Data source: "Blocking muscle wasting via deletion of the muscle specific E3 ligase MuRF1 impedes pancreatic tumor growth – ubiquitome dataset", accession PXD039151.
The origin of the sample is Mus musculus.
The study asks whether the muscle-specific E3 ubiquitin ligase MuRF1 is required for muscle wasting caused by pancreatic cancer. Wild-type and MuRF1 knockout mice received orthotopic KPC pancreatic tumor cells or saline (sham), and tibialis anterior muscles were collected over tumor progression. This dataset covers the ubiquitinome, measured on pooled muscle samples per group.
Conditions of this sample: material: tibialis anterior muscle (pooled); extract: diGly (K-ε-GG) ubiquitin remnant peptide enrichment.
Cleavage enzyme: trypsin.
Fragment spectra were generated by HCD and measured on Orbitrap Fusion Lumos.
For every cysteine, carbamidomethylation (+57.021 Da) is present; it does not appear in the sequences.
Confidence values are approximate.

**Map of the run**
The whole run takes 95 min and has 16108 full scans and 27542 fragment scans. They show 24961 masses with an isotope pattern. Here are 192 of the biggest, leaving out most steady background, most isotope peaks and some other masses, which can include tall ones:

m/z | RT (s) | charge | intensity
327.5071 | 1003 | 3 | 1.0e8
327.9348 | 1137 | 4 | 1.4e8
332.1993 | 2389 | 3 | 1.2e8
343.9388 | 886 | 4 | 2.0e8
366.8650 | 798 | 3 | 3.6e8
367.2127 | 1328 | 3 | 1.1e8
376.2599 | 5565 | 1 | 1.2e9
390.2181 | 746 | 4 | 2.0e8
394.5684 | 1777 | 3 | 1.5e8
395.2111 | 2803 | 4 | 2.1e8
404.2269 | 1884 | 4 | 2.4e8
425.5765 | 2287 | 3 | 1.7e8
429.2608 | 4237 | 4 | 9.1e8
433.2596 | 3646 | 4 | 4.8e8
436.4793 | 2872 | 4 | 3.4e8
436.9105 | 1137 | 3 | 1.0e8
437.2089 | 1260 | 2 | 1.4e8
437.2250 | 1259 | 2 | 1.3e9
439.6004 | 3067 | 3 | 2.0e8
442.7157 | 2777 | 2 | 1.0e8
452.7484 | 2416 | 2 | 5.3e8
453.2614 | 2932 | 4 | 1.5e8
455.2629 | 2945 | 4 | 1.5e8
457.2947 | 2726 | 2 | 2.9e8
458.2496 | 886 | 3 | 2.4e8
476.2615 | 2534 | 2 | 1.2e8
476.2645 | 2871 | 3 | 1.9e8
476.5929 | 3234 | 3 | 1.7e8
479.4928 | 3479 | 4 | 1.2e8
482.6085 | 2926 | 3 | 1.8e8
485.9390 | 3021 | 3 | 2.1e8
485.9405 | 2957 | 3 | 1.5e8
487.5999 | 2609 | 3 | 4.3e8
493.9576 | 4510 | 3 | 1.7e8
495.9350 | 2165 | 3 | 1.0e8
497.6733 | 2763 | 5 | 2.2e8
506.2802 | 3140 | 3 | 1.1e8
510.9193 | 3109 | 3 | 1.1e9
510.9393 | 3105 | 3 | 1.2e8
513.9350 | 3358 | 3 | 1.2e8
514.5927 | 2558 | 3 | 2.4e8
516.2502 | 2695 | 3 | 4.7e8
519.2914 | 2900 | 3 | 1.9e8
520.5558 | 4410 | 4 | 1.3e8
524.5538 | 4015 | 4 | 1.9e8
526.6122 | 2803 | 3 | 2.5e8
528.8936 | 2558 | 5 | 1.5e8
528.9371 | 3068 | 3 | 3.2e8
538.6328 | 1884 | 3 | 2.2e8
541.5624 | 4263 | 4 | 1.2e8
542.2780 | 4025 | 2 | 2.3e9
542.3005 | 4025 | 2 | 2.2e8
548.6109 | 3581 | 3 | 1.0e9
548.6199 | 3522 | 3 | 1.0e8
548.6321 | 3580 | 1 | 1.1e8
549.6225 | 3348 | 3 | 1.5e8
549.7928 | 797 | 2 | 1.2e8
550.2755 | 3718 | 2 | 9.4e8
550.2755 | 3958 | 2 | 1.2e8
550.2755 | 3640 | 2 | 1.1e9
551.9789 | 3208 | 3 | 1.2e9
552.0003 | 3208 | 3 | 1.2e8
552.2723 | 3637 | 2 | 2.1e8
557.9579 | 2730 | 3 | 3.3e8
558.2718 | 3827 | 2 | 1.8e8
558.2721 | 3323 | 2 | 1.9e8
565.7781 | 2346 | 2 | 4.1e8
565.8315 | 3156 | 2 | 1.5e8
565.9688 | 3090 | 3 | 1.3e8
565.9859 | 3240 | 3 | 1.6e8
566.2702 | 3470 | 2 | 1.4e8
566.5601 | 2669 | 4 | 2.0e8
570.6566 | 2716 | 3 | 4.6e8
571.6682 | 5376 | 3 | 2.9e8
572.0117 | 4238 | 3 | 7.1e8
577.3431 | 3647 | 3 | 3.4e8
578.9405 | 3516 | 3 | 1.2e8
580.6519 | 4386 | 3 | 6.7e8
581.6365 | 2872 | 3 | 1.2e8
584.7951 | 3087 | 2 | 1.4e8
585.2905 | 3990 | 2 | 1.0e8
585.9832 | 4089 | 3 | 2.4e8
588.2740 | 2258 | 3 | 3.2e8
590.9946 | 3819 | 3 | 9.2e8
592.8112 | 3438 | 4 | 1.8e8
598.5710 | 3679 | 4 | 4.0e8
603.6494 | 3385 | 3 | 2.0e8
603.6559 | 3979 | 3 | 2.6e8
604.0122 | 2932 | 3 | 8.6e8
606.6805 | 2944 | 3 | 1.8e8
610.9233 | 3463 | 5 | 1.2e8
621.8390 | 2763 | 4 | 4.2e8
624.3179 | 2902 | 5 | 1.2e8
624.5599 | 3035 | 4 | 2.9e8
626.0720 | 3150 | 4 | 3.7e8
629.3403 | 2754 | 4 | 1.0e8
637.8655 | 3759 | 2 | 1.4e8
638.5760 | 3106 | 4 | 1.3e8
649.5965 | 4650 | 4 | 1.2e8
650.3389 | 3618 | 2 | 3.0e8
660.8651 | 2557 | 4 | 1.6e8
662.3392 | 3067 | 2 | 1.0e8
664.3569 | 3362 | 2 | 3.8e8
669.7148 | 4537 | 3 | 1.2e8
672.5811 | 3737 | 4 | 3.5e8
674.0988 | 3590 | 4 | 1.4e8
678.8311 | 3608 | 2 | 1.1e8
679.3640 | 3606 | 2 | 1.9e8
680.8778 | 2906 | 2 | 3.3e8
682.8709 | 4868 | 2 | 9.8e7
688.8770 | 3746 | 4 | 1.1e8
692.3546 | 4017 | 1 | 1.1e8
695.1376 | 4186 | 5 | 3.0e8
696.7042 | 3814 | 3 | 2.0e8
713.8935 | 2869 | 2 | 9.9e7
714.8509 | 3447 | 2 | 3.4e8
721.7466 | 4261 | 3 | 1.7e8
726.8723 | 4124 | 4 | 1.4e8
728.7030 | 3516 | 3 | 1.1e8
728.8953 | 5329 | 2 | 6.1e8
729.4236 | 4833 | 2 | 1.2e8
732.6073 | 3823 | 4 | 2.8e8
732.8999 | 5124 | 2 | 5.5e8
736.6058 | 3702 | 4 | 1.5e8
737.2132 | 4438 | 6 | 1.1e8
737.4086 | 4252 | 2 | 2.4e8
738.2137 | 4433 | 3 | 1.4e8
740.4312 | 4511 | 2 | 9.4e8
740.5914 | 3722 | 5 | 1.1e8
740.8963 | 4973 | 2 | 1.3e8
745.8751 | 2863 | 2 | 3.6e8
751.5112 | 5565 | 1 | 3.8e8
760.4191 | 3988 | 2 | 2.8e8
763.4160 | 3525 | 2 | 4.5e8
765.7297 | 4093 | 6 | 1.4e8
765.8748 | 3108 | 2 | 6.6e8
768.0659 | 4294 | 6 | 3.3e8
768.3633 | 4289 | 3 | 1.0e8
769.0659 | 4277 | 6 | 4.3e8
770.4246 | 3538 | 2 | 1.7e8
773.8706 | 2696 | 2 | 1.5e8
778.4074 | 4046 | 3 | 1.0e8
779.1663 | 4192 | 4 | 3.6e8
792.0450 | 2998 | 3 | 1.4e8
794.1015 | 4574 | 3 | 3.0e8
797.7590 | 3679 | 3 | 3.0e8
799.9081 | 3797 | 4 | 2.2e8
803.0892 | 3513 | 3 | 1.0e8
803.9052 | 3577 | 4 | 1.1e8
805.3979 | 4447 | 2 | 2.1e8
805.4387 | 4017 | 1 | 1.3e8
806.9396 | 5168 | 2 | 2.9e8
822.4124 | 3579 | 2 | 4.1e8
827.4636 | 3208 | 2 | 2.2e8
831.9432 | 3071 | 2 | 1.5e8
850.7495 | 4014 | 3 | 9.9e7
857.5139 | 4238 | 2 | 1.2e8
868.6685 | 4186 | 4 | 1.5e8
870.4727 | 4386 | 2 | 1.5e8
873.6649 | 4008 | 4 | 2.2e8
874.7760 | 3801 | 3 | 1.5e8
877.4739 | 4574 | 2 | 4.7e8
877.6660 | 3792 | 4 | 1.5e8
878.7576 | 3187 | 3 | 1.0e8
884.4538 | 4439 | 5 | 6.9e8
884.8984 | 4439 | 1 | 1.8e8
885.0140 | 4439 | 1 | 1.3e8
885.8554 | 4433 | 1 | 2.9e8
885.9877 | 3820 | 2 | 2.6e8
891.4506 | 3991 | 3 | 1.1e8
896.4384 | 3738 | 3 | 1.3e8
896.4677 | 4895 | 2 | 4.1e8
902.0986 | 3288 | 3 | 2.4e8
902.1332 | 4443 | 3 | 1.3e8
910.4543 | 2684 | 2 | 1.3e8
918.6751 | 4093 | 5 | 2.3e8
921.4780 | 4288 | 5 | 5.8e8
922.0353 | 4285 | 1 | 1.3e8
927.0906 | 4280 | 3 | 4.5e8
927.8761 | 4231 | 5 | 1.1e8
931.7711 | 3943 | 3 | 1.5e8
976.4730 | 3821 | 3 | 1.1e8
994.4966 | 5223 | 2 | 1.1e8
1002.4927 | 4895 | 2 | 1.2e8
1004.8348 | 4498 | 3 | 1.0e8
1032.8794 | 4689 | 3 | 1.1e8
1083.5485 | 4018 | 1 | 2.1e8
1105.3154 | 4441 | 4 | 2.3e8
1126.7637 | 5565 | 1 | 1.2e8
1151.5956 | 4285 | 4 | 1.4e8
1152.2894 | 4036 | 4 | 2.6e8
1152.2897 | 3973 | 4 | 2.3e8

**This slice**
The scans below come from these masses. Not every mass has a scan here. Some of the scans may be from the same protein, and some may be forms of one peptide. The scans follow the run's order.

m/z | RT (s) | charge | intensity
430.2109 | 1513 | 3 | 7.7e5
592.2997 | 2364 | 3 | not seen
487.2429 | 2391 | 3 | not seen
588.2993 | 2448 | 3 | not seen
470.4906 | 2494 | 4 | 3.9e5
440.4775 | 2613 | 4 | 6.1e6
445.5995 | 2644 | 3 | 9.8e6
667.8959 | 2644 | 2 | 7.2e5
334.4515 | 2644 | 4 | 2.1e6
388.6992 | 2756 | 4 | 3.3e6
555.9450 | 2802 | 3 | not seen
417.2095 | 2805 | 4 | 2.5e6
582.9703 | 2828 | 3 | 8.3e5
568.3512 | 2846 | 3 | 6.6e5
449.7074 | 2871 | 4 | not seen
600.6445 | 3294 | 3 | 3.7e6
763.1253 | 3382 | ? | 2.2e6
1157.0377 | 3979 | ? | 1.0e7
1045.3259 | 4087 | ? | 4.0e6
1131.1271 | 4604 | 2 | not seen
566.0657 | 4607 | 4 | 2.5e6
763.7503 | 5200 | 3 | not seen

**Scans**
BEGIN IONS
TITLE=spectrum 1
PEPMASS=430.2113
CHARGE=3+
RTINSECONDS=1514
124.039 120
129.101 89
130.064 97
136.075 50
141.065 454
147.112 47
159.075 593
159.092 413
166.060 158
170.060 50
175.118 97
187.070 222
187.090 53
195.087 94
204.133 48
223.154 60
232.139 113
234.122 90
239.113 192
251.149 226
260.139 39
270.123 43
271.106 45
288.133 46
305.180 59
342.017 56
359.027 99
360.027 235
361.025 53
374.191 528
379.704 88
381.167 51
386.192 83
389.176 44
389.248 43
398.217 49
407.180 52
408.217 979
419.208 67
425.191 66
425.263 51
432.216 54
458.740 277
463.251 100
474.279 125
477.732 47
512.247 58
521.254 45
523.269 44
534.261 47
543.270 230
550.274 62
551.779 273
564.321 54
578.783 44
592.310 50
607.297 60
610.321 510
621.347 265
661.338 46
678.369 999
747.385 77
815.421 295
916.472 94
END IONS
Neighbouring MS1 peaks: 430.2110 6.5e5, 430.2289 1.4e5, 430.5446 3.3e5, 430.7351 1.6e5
Peak identities: 175.118 -> y1 | 232.139 -> y2 | 474.279 -> y3 | 621.347 -> y4 | 678.369 -> y5 | 815.421 -> y6 | 408.217 -> y6²⁺ | 916.472 -> y7 | 458.740 -> y7²⁺ | 551.779 -> y8²⁺ | 187.070 -> b2 | 661.338 -> y5-NH3 | 543.270 -> y8-NH3²⁺ | 607.297 -> y9-H2O²⁺ | 159.075 -> a2 | 195.087 -> int. HG | 239.113 -> int. TH | 260.139 -> int. WT-CO | 270.123 -> int. WT-H2O | 288.133 -> int. WT | 407.180 -> int. WTH-H2O | 425.191 -> int. WTH | 159.092 -> W immonium
Candidate: GEWTHGFK(gg)GR (prob. 0.99)
Further peaks fit a co-eluting peptide: IHFGTTGK, charge 2, m/z 430.73; its peaks: 147.112 -> y1 | 204.133 -> y2 | 251.149 -> b2 | 305.180 -> y3 | 398.217 -> b3 | 463.251 -> y5 | 610.321 -> y6

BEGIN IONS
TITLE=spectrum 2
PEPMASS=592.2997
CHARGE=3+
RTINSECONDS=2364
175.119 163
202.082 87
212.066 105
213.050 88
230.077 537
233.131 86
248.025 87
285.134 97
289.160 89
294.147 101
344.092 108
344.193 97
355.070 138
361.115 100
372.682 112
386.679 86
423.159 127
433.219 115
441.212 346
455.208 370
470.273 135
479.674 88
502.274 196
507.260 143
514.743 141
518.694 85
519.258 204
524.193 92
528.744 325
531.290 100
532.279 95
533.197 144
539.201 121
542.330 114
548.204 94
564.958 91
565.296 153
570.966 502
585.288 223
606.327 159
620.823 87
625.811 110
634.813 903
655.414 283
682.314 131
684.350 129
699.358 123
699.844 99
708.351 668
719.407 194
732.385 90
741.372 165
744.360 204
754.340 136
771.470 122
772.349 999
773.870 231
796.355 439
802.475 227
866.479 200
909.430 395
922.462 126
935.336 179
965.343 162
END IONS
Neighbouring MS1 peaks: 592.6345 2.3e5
Peak identities: 294.147 -> y2 | 507.260 -> y4 | 606.327 -> y5 | 719.407 -> y6 | 866.479 -> y7 | 502.274 -> y8²⁺ | 433.219 -> b3 | 772.349 -> b5 | 386.679 -> b5²⁺ | 455.208 -> b6²⁺ | 528.744 -> b7²⁺ | 585.288 -> b8²⁺ | 634.813 -> b9²⁺ | 684.350 -> b10²⁺ | 741.372 -> b11²⁺ | 344.193 -> y3-CH4SO | 542.330 -> y5-CH4SO | 655.414 -> y6-CH4SO | 802.475 -> y7-CH4SO | 470.273 -> y8-CH4SO²⁺ | 754.340 -> b5-H2O | 625.811 -> b9-H2O²⁺ | 744.360 -> a5 | 570.966 -> p-CH4SO³⁺
Candidate: FREW(ox)HHFLVVNM(ox)K (prob. 0.65); alternatively FREWH(ox)HFLVVNM(ox)K (prob. 0.10)

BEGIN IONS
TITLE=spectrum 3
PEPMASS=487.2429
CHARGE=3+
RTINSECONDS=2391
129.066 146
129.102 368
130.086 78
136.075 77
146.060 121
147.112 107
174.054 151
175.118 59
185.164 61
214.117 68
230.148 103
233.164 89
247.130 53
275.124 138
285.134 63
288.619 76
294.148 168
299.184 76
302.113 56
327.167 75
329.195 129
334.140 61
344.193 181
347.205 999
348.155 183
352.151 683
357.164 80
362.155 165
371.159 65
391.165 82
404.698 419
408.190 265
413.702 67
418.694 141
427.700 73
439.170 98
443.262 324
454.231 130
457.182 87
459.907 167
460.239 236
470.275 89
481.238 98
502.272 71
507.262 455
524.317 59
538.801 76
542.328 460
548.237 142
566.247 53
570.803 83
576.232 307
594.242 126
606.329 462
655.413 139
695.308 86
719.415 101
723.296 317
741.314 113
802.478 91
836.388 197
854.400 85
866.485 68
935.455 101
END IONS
Peak identities: 147.112 -> y1 | 294.148 -> y2 | 408.190 -> y3 | 507.262 -> y4 | 606.329 -> y5 | 719.415 -> y6 | 866.485 -> y7 | 502.272 -> y8²⁺ | 570.803 -> y9²⁺ | 457.182 -> b3 | 594.242 -> b4 | 741.314 -> b5 | 371.159 -> b5²⁺ | 854.400 -> b6 | 427.700 -> b6²⁺ | 129.102 -> y1-H2O | 130.086 -> y1-NH3 | 230.148 -> y2-CH4SO | 344.193 -> y3-CH4SO | 391.165 -> y3-NH3 | 443.262 -> y4-CH4SO | 542.328 -> y5-CH4SO | 655.413 -> y6-CH4SO | 802.478 -> y7-CH4SO | 470.275 -> y8-CH4SO²⁺ | 538.801 -> y9-CH4SO²⁺ | 302.113 -> b2-H2O | 439.170 -> b3-H2O | 576.232 -> b4-H2O | 288.619 -> b4-H2O²⁺ | 723.296 -> b5-H2O | 362.155 -> b5-H2O²⁺ | 836.388 -> b6-H2O | 418.694 -> b6-H2O²⁺ | 935.455 -> b7-H2O | 566.247 -> a4 | 481.238 -> p-H2O³⁺
Candidate: EW(kyn)HHFLVVNM(ox)K (prob. 0.90)

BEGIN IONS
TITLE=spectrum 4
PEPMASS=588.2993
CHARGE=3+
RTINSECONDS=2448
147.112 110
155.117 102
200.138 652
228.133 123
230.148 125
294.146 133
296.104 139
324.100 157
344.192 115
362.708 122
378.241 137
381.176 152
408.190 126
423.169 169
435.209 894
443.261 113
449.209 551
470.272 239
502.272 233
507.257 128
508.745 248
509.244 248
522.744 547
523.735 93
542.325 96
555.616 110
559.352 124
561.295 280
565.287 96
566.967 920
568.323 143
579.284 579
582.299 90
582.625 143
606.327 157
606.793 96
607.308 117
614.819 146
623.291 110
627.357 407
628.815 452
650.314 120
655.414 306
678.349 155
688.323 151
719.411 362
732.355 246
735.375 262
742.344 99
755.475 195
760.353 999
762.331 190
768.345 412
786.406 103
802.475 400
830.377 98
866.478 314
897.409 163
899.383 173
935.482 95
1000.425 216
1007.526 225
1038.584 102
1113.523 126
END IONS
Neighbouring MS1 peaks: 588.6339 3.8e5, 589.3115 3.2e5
Against scan 3, this peptide measures about 303.17 Da heavier. Shared peaks include scan 3's y1, y2, y3, y4, y5, y6, y7 and y8²⁺. Shifted by that mass, divided by the ion's charge: that scan's b3 to 760.353 (b5 here), b4 to 897.409 (b6 here), b5²⁺ to 522.744 (b7²⁺ here), b6²⁺ to 579.284 (b8²⁺ here).
Peak identities: 147.112 -> y1 | 294.146 -> y2 | 408.190 -> y3 | 507.257 -> y4 | 606.327 -> y5 | 719.411 -> y6 | 866.478 -> y7 | 502.272 -> y8²⁺ | 623.291 -> b4 | 760.353 -> b5 | 897.409 -> b6 | 449.209 -> b6²⁺ | 522.744 -> b7²⁺ | 579.284 -> b8²⁺ | 628.815 -> b9²⁺ | 678.349 -> b10²⁺ | 735.375 -> b11²⁺ | 230.148 -> y2-CH4SO | 344.192 -> y3-CH4SO | 443.261 -> y4-CH4SO | 542.325 -> y5-CH4SO | 655.414 -> y6-CH4SO | 802.475 -> y7-CH4SO | 470.272 -> y8-CH4SO²⁺ | 742.344 -> b5-H2O | 732.355 -> a5 | 566.967 -> p-CH4SO³⁺ | 582.299 -> p-H2O³⁺ | 582.625 -> p-NH3³⁺
Candidate: FREW(kyn)HHFLVVNM(ox)K (prob. 0.85)

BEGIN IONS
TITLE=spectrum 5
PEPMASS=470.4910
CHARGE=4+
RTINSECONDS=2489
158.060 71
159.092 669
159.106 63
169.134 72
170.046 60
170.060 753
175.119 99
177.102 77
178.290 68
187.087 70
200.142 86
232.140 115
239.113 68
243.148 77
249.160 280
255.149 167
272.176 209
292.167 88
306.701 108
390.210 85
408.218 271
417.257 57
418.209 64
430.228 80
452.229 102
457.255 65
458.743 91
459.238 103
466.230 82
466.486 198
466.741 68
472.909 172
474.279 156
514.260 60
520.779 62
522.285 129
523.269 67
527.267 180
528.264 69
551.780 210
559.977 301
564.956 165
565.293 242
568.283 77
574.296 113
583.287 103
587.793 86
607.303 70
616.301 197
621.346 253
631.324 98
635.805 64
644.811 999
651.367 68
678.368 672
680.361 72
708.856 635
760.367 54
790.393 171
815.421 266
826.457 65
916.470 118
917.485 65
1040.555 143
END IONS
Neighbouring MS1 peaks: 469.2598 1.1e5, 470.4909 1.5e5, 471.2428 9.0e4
Compared with scan 1, this peptide measures about 590.32 Da heavier. Shared peaks include scan 1's y3, y4, y5, y6, y6²⁺, y7, y7²⁺ and y8²⁺.
Peak identities: 175.119 -> y1 | 232.140 -> y2 | 474.279 -> y3 | 621.346 -> y4 | 678.368 -> y5 | 815.421 -> y6 | 408.218 -> y6²⁺ | 916.470 -> y7 | 458.743 -> y7²⁺ | 551.780 -> y8²⁺ | 616.301 -> y9²⁺ | 644.811 -> y10²⁺ | 708.856 -> y11²⁺ | 472.909 -> y11³⁺ | 790.393 -> y12²⁺ | 527.267 -> y12³⁺ | 564.956 -> y13³⁺ | 457.255 -> y3-NH3 | 607.303 -> y9-H2O²⁺ | 635.805 -> y10-H2O²⁺ | 574.296 -> b4-NH3 | 631.324 -> b5-NH3 | 760.367 -> b6-NH3 | 272.176 -> a2 | 466.230 -> p-NH3⁴⁺ | 239.113 -> int. TH | 292.167 -> int. YK | 159.092 -> W immonium | 565.293 -> y13³⁺ 13C
Candidate: WLYKGEWTHGFK(gg)GR (prob. 0.99)

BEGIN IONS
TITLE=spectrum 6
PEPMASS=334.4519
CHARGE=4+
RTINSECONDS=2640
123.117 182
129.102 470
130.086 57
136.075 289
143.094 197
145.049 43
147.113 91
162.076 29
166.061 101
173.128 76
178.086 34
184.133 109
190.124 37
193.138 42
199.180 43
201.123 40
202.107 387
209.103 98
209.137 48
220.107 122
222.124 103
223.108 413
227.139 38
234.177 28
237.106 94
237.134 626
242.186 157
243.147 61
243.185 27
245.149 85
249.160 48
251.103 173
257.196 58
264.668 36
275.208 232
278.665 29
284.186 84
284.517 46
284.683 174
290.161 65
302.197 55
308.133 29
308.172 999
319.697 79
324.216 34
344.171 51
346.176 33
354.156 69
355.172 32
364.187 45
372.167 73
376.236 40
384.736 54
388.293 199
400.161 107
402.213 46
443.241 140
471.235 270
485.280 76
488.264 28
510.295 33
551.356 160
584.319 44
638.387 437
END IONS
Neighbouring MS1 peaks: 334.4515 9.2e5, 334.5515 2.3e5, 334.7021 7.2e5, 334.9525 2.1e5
Peak identities: 147.113 -> y1 | 275.208 -> y2 | 388.293 -> y3 | 551.356 -> y4 | 638.387 -> y5 | 319.697 -> y5²⁺ | 376.236 -> y6²⁺ | 237.134 -> b2 | 308.172 -> b3 | 471.235 -> b4 | 584.319 -> b5 | 129.102 -> y1-H2O | 130.086 -> y1-NH3 | 257.196 -> y2-H2O | 290.161 -> b3-H2O | 209.137 -> a2 | 443.241 -> a4 | 173.128 -> int. IS-CO | 201.123 -> int. IS | 209.103 -> int. HA | 223.108 -> int. SY-CO | 242.186 -> int. LK | 251.103 -> int. SY | 346.176 -> int. ISY-H2O | 364.187 -> int. ISY | 372.167 -> int. HAY | 136.075 -> Y immonium
Candidate: VHAYIISYLKK (prob. 0.99)

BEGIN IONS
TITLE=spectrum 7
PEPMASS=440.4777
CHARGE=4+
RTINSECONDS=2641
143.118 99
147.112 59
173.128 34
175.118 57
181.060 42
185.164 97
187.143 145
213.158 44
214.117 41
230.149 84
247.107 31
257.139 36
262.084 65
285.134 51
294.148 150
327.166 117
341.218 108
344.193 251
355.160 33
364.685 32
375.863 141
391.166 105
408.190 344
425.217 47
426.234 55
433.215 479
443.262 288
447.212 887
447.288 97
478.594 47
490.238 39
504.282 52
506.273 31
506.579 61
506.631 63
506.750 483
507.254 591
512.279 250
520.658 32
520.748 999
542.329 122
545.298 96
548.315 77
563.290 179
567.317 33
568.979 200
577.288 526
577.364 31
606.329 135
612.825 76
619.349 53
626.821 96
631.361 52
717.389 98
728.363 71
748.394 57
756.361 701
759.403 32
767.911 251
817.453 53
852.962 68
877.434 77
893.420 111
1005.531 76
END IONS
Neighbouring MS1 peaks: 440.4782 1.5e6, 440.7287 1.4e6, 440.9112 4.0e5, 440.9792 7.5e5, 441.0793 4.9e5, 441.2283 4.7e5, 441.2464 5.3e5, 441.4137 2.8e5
Against scan 4, this peptide measures about 3.99 Da lighter. Shared peaks include scan 4's y1, y2, y3, y4 and y5. Shifted by that mass, divided by the ion's charge: scan 4's b5 to 756.361, b6 to 893.420, b6²⁺ to 447.212, b7²⁺ to 520.748, b8²⁺ to 577.288.
Peak identities: 147.112 -> y1 | 294.148 -> y2 | 408.190 -> y3 | 507.254 -> y4 | 606.329 -> y5 | 728.363 -> y11²⁺ | 364.685 -> y11⁴⁺ | 433.215 -> b3 | 756.361 -> b5 | 893.420 -> b6 | 447.212 -> b6²⁺ | 520.748 -> b7²⁺ | 577.288 -> b8²⁺ | 626.821 -> b9²⁺ | 230.149 -> y2-CH4SO | 344.193 -> y3-CH4SO | 391.166 -> y3-NH3 | 443.262 -> y4-CH4SO | 490.238 -> y4-NH3 | 542.329 -> y5-CH4SO | 185.164 -> int. LV-CO | 213.158 -> int. LV | 214.117 -> int. VN | 257.139 -> int. HF-CO | 262.084 -> int. NM(ox) | 285.134 -> int. HF
Candidate: FREWHHFLVVNM(ox)K (prob. 0.99)

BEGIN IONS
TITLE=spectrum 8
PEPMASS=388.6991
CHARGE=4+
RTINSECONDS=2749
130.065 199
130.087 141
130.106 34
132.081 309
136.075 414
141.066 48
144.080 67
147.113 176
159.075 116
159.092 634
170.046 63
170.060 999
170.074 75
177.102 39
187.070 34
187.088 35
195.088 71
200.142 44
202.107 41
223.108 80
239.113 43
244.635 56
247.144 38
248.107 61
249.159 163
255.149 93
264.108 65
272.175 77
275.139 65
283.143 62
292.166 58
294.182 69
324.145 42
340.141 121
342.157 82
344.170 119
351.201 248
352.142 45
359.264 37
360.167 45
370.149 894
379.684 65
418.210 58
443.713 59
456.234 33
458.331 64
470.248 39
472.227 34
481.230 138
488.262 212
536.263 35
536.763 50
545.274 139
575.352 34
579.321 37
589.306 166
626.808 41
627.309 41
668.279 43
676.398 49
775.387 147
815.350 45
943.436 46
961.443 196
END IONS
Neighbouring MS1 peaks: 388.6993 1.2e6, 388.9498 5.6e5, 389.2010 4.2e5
Against scan 5, the neutral mass is about 327.17 Da lighter. Shifted by that mass, divided by the ion's charge: that scan's y3 to 147.113 (y1 here), y4 to 294.182 (y2 here), y5 to 351.201 (y3 here), y6 to 488.262 (y4 here), y6²⁺ to 244.635 (y4²⁺ here).
Peak identities: 147.113 -> y1 | 294.182 -> y2 | 351.201 -> y3 | 488.262 -> y4 | 244.635 -> y4²⁺ | 589.306 -> y5 | 775.387 -> y6 | 961.443 -> y8 | 481.230 -> y8²⁺ | 545.274 -> y9²⁺ | 626.808 -> y10²⁺ | 418.210 -> y10³⁺ | 130.087 -> y1-NH3 | 470.248 -> y4-H2O | 379.684 -> y6-NH3²⁺ | 443.713 -> y7-H2O²⁺ | 943.436 -> y8-H2O | 472.227 -> y8-H2O²⁺ | 536.763 -> y9-NH3²⁺ | 272.175 -> a2 | 159.075 -> int. GE-CO | 187.070 -> int. GE | 195.088 -> int. HG | 239.113 -> int. TH | 292.166 -> int. YK | 342.157 -> int. HGF | 136.075 -> Y immonium | 159.092 -> W immonium | 627.309 -> y10²⁺ 13C
Candidate: WLYKGEWTHGFK (prob. 0.99)

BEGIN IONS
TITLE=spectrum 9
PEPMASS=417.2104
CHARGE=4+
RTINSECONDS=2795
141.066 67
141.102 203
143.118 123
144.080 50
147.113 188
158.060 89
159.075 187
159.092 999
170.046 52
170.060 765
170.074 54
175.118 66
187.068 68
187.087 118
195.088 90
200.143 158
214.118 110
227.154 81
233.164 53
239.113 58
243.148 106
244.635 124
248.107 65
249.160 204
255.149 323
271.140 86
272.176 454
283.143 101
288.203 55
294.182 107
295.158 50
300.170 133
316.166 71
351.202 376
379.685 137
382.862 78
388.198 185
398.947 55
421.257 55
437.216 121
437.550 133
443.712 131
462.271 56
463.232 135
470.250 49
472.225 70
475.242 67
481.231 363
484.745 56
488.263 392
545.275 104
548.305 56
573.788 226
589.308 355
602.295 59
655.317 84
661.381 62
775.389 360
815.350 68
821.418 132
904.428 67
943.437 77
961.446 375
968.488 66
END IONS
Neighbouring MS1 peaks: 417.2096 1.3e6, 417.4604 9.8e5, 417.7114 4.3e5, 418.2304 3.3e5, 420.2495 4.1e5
Relative to scan 8, this peptide measures about 114.05 Da heavier. Recurring here: that scan's y2, y3, y4, y4²⁺, y5, y6, y8 and y8²⁺. Shifted by that mass, divided by the ion's charge: scan 8's y9²⁺ to 602.295.
Peak identities: 147.113 -> y1 | 294.182 -> y2 | 351.202 -> y3 | 488.263 -> y4 | 244.635 -> y4²⁺ | 589.308 -> y5 | 295.158 -> y5²⁺ | 775.389 -> y6 | 388.198 -> y6²⁺ | 904.428 -> y7 | 961.446 -> y8 | 481.231 -> y8²⁺ | 602.295 -> y9²⁺ | 300.170 -> b2 | 463.232 -> b3 | 470.250 -> y4-H2O | 379.685 -> y6-NH3²⁺ | 443.712 -> y7-H2O²⁺ | 943.437 -> y8-H2O | 472.225 -> y8-H2O²⁺ | 437.216 -> b6-H2O²⁺ | 272.176 -> a2 | 195.088 -> int. HG | 239.113 -> int. TH | 159.092 -> W immonium
Candidate: WLYK(gg)GEWTHGFK (prob. 0.99)

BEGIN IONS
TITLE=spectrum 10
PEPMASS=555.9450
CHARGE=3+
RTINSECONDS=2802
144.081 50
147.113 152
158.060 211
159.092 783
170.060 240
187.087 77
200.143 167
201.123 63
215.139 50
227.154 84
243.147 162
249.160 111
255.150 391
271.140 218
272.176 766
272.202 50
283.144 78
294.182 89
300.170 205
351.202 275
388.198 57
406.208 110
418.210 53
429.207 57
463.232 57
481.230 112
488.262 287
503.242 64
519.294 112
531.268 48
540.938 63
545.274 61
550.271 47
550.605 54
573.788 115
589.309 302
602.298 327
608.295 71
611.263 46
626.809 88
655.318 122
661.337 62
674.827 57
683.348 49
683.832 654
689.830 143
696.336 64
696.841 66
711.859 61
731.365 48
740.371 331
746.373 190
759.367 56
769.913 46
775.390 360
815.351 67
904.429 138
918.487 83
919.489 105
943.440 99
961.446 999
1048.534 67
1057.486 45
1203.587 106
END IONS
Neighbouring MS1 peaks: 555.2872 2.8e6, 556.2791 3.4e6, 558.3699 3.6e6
Same neutral mass as scan 9, in a different charge state and at about the same time. The peaks in common include scan 9's y4, y5, y6, y6²⁺, y7, y8, y8²⁺ and y9²⁺.
Peak identities: 147.113 -> y1 | 294.182 -> y2 | 351.202 -> y3 | 488.262 -> y4 | 589.309 -> y5 | 775.390 -> y6 | 388.198 -> y6²⁺ | 904.429 -> y7 | 961.446 -> y8 | 481.230 -> y8²⁺ | 1203.587 -> y9 | 602.298 -> y9²⁺ | 683.832 -> y10²⁺ | 740.371 -> y11²⁺ | 300.170 -> b2 | 463.232 -> b3 | 943.440 -> y8-H2O | 674.827 -> y10-H2O²⁺ | 731.365 -> y11-H2O²⁺ | 272.176 -> a2 | 550.271 -> p-NH3³⁺ | 406.208 -> int. YK(gg) | 429.207 -> int. K(gg)GE | 519.294 -> int. LYK(gg) | 159.092 -> W immonium | 550.605 -> p-NH3³⁺ 13C
Candidate: WLYK(gg)GEWTHGFK (prob. 0.99)

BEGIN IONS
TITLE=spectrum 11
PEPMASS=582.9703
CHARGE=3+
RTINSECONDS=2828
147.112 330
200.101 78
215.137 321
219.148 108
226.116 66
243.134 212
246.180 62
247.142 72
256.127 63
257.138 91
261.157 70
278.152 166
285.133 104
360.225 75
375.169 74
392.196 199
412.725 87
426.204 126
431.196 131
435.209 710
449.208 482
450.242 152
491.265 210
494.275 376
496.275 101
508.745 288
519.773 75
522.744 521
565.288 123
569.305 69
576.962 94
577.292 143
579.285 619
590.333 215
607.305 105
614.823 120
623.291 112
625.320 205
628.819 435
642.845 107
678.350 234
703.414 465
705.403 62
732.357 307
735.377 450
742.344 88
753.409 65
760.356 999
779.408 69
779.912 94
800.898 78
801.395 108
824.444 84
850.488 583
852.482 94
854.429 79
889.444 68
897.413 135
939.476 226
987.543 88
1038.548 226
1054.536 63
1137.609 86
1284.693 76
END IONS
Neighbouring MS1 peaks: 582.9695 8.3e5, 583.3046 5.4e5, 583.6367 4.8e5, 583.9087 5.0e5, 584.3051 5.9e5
Compared with scan 4, the neutral mass is about 15.99 Da lighter. Shared peaks include that scan's b6, b6²⁺, b7²⁺, b8²⁺, b9²⁺, b10²⁺, b11²⁺ and y1. Moved by the same mass: that scan's y2 to 278.152, y3 to 392.196, y4 to 491.265, y5 to 590.333, y6 to 703.414.
Peak identities: 147.112 -> y1 | 278.152 -> y2 | 392.196 -> y3 | 491.265 -> y4 | 590.333 -> y5 | 703.414 -> y6 | 850.488 -> y7 | 987.543 -> y8 | 494.275 -> y8²⁺ | 623.291 -> b4 | 760.356 -> b5 | 897.413 -> b6 | 449.208 -> b6²⁺ | 522.744 -> b7²⁺ | 579.285 -> b8²⁺ | 628.819 -> b9²⁺ | 678.350 -> b10²⁺ | 735.377 -> b11²⁺ | 800.898 -> b12²⁺ | 375.169 -> y3-NH3 | 742.344 -> b5-H2O | 732.357 -> a5 | 576.962 -> p-H2O³⁺ | 577.292 -> p-NH3³⁺ | 257.138 -> int. HF-CO | 261.157 -> int. FL | 285.133 -> int. HF | 360.225 -> int. FLV | 801.395 -> b12²⁺ 13C
Candidate: FREW(kyn)HHFLVVNMK (prob. 0.85)

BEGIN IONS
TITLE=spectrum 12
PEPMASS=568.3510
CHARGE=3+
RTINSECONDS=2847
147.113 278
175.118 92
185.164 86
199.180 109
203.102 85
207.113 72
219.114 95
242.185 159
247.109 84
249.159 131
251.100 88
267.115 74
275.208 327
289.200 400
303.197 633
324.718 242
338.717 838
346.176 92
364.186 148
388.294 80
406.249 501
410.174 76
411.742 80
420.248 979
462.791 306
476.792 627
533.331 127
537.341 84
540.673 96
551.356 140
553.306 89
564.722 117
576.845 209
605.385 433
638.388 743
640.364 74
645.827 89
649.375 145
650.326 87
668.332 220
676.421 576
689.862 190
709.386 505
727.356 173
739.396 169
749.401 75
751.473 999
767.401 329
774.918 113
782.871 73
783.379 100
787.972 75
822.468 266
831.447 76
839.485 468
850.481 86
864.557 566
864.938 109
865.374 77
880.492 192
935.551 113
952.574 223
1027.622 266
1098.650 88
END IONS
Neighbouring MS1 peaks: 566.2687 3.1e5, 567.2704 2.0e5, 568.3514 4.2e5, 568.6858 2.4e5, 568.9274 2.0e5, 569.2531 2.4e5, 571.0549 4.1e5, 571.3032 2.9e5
Compared with scan 6, the neutral mass is about 368.25 Da heavier. Shared peaks include that scan's y1, y2, y3, y4 and y5. Shifted by that mass: scan 6's b2 to 605.385 (b5 here), b3 to 676.421 (b6 here), b4 to 839.485 (b7 here), b5 to 952.574 (b8 here).
Peak identities: 147.113 -> y1 | 275.208 -> y2 | 388.294 -> y3 | 551.356 -> y4 | 638.388 -> y5 | 751.473 -> y6 | 864.557 -> y7 | 1027.622 -> y8 | 1098.650 -> y9 | 605.385 -> b5 | 303.197 -> b5²⁺ | 676.421 -> b6 | 338.717 -> b6²⁺ | 839.485 -> b7 | 420.248 -> b7²⁺ | 952.574 -> b8 | 476.792 -> b8²⁺ | 533.331 -> b9²⁺ | 576.845 -> b10²⁺ | 822.468 -> b7-NH3 | 411.742 -> b7-NH3²⁺ | 935.551 -> b8-NH3 | 649.375 -> b11-H2O²⁺ | 185.164 -> a2 | 242.185 -> int. LK | 251.100 -> int. SY | 346.176 -> int. ISY-H2O | 364.186 -> int. ISY
Candidate: LVRVHAYIISYLKK (prob. 0.99)
Further peaks fit a co-eluting peptide: ATGHSTLVLIGDVYKK, charge 3, m/z 567.99; its peaks: 537.341 -> y4 | 668.332 -> b7 | 709.386 -> y6 | 767.401 -> b8 | 880.492 -> b9

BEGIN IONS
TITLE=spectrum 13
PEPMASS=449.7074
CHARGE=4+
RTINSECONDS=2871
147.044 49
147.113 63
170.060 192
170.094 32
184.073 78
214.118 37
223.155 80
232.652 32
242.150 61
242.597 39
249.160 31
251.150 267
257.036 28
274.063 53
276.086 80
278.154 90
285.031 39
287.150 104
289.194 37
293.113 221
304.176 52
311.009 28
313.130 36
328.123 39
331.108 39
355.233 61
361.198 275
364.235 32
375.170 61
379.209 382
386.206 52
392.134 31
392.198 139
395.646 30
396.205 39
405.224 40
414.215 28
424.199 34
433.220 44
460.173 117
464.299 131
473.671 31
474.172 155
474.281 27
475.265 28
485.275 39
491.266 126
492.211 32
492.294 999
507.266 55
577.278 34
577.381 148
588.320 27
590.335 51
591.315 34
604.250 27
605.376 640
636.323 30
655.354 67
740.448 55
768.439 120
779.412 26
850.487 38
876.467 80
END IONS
Peak identities: 147.113 -> y1 | 278.154 -> y2 | 392.198 -> y3 | 491.266 -> y4 | 590.335 -> y5 | 850.487 -> y7 | 304.176 -> b2 | 473.671 -> b6²⁺ | 375.170 -> y3-NH3 | 287.150 -> b2-NH3
Candidate: FREWHHFLVVNMK with an iron(III) ion in place of three protons (+52.911 Da); the site is not settled (prob. 0.40)

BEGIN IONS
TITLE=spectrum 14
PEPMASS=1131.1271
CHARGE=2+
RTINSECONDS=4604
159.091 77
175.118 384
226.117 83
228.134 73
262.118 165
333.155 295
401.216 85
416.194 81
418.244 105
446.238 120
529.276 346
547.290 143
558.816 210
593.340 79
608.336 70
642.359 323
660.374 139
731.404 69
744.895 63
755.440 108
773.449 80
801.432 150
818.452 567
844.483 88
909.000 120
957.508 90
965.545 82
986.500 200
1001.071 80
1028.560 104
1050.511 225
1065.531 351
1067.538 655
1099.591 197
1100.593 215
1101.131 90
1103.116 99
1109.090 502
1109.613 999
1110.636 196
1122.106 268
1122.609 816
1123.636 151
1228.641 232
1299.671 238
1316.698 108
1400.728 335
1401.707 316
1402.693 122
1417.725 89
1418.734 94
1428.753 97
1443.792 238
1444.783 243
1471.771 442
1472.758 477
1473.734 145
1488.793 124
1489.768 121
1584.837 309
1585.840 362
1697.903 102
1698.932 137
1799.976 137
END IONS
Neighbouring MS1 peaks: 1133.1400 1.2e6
Peak identities: 175.118 -> y1 | 593.340 -> y5 | 818.452 -> y7 | 1316.698 -> y12 | 1488.793 -> y14 | 744.895 -> y14²⁺ | 801.432 -> y15²⁺ | 262.118 -> b3 | 333.155 -> b4 | 446.238 -> b5 | 547.290 -> b6 | 660.374 -> b7 | 773.449 -> b8 | 844.483 -> b9 | 1443.792 -> b15 | 957.508 -> y8-NH3 | 1028.560 -> y9-NH3 | 1099.591 -> y10-NH3 | 1228.641 -> y11-NH3 | 1299.671 -> y12-NH3 | 1400.728 -> y13-NH3 | 1471.771 -> y14-NH3 | 1584.837 -> y15-NH3 | 1697.903 -> y16-NH3 | 529.276 -> b6-H2O | 642.359 -> b7-H2O | 755.440 -> b8-H2O | 418.244 -> a5 | 1122.106 -> p-H2O²⁺ | 1122.609 -> p-NH3²⁺ | 226.117 -> int. PQ | 1100.593 -> y10-NH3 13C | 1585.840 -> y15-NH3 13C
Candidate: GGFALTLLATAEAARPQGLFTR (prob. 0.99)

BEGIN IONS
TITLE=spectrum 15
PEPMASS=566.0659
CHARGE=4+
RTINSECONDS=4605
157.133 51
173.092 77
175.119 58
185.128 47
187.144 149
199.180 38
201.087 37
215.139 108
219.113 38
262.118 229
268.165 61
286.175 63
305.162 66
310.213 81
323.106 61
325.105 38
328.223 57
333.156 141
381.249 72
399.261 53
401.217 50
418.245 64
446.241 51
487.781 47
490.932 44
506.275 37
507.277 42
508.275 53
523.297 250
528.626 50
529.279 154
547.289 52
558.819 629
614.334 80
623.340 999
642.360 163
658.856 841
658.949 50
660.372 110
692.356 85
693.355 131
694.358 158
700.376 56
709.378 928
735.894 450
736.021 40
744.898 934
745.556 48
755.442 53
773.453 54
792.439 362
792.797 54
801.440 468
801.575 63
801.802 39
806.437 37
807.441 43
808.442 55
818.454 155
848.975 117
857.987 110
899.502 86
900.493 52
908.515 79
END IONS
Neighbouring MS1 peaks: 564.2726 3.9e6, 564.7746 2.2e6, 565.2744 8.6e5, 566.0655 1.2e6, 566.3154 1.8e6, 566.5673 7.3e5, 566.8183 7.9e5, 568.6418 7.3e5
Same neutral mass as scan 14, in a different charge state and at about the same time. Shared peaks include that scan's b5, b6, b7, b8, y1, y7, y14²⁺ and y15²⁺.
Peak identities: 175.119 -> y1 | 818.454 -> y7 | 487.781 -> y8²⁺ | 523.297 -> y9²⁺ | 558.819 -> y10²⁺ | 623.340 -> y11²⁺ | 658.856 -> y12²⁺ | 709.378 -> y13²⁺ | 744.898 -> y14²⁺ | 801.440 -> y15²⁺ | 857.987 -> y16²⁺ | 908.515 -> y17²⁺ | 262.118 -> b3 | 333.156 -> b4 | 446.241 -> b5 | 547.289 -> b6 | 660.372 -> b7 | 773.453 -> b8 | 401.217 -> y7-NH3²⁺ | 614.334 -> y11-H2O²⁺ | 700.376 -> y13-H2O²⁺ | 735.894 -> y14-H2O²⁺ | 792.439 -> y15-H2O²⁺ | 848.975 -> y16-H2O²⁺ | 899.502 -> y17-H2O²⁺ | 529.279 -> b6-H2O | 642.360 -> b7-H2O | 755.442 -> b8-H2O | 305.162 -> a4 | 418.245 -> a5 | 157.133 -> int. AL-CO | 173.092 -> int. AT | 185.128 -> int. AL | 187.144 -> int. LT-CO | 201.087 -> int. AE | 215.139 -> int. LT | 219.113 -> int. FA | 268.165 -> int. ALT-H2O | 286.175 -> int. ALT | 310.213 -> int. LTL-H2O | 328.223 -> int. LTL | 399.261 -> int. ALTL
Candidate: GGFALTLLATAEAARPQGLFTR (prob. 0.99)

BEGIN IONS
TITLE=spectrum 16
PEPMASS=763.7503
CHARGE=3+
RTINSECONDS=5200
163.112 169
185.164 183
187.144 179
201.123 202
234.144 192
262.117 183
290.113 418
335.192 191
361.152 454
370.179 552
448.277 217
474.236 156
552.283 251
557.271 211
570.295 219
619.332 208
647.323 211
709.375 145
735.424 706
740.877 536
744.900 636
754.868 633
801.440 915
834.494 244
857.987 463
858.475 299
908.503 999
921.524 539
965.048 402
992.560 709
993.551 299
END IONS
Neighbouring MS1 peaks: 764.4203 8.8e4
Peak identities: 709.375 -> y13²⁺ | 744.900 -> y14²⁺ | 857.987 -> y16²⁺ | 908.503 -> y17²⁺ | 965.048 -> y18²⁺ | 290.113 -> b3 | 361.152 -> b4 | 474.236 -> b5 | 801.440 -> b8 | 557.271 -> b6-H2O | 262.117 -> a3
Candidate: (fo)-GGFALTLLATAEAARPQGLFTR (prob. 0.35)

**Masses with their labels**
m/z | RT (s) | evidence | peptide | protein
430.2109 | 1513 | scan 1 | GEWTHGFK(gg)GR | Jph2 (or a close relative)
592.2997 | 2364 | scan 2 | FREW(ox)HHFLVVNM(ox)K (uncertain) | Pebp1, if the peptide is right
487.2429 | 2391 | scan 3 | EW(kyn)HHFLVVNM(ox)K | Pebp1 (or a close relative)
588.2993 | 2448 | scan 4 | FREW(kyn)HHFLVVNM(ox)K | Pebp1
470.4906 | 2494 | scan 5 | WLYKGEWTHGFK(gg)GR | Jph2
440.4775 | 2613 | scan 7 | FREWHHFLVVNM(ox)K | Pebp1
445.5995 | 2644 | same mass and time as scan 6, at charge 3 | VHAYIISYLKK | Ehd2 (or a close relative)
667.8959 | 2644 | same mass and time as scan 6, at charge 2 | VHAYIISYLKK | Ehd2 (or a close relative)
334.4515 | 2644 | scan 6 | VHAYIISYLKK | Ehd2 (or a close relative)
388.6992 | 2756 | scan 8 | WLYKGEWTHGFK | Jph2
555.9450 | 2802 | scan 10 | WLYK(gg)GEWTHGFK | Jph2
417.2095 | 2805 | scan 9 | WLYK(gg)GEWTHGFK | Jph2
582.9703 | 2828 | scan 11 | FREW(kyn)HHFLVVNMK | Pebp1
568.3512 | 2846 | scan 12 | LVRVHAYIISYLKK | Ehd2
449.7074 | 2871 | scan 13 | FREWHHFLVVNMK and an iron(III) ion in place of three protons (+52.911 Da), position not fixed by the fragments (only a guess) | Pebp1, if the peptide is right
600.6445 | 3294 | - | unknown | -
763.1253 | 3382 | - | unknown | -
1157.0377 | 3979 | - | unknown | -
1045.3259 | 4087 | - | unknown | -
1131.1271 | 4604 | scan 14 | GGFALTLLATAEAARPQGLFTR | Jph2
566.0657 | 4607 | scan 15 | GGFALTLLATAEAARPQGLFTR | Jph2
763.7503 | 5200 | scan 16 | (fo)-GGFALTLLATAEAARPQGLFTR (only a guess) | Jph2, if the peptide is right

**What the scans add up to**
- Scans 1, 5, 8, 9, 10, 14 and 15: 4 peptides of Junctophilin-2 (Jph2, Q9ET78). These scans cover residues 80-93 and 195-216 of its 696 residues. 1 of the peptides could also come from a close relative. Scan 16 may belong here too.
- Scans 3, 4, 7 and 11: 2 peptides of Phosphatidylethanolamine-binding protein 1 (Pebp1, P70296). These scans cover residues 81-93 of its 187 residues. 1 of the peptides could also come from a close relative. Scans 2 and 13 may belong here too.
- Scans 6 and 12: 2 peptides of EH domain-containing protein 2 (Ehd2, Q8BH64). These scans cover residues 303-316 of its 543 residues. 1 of the peptides could also come from a close relative.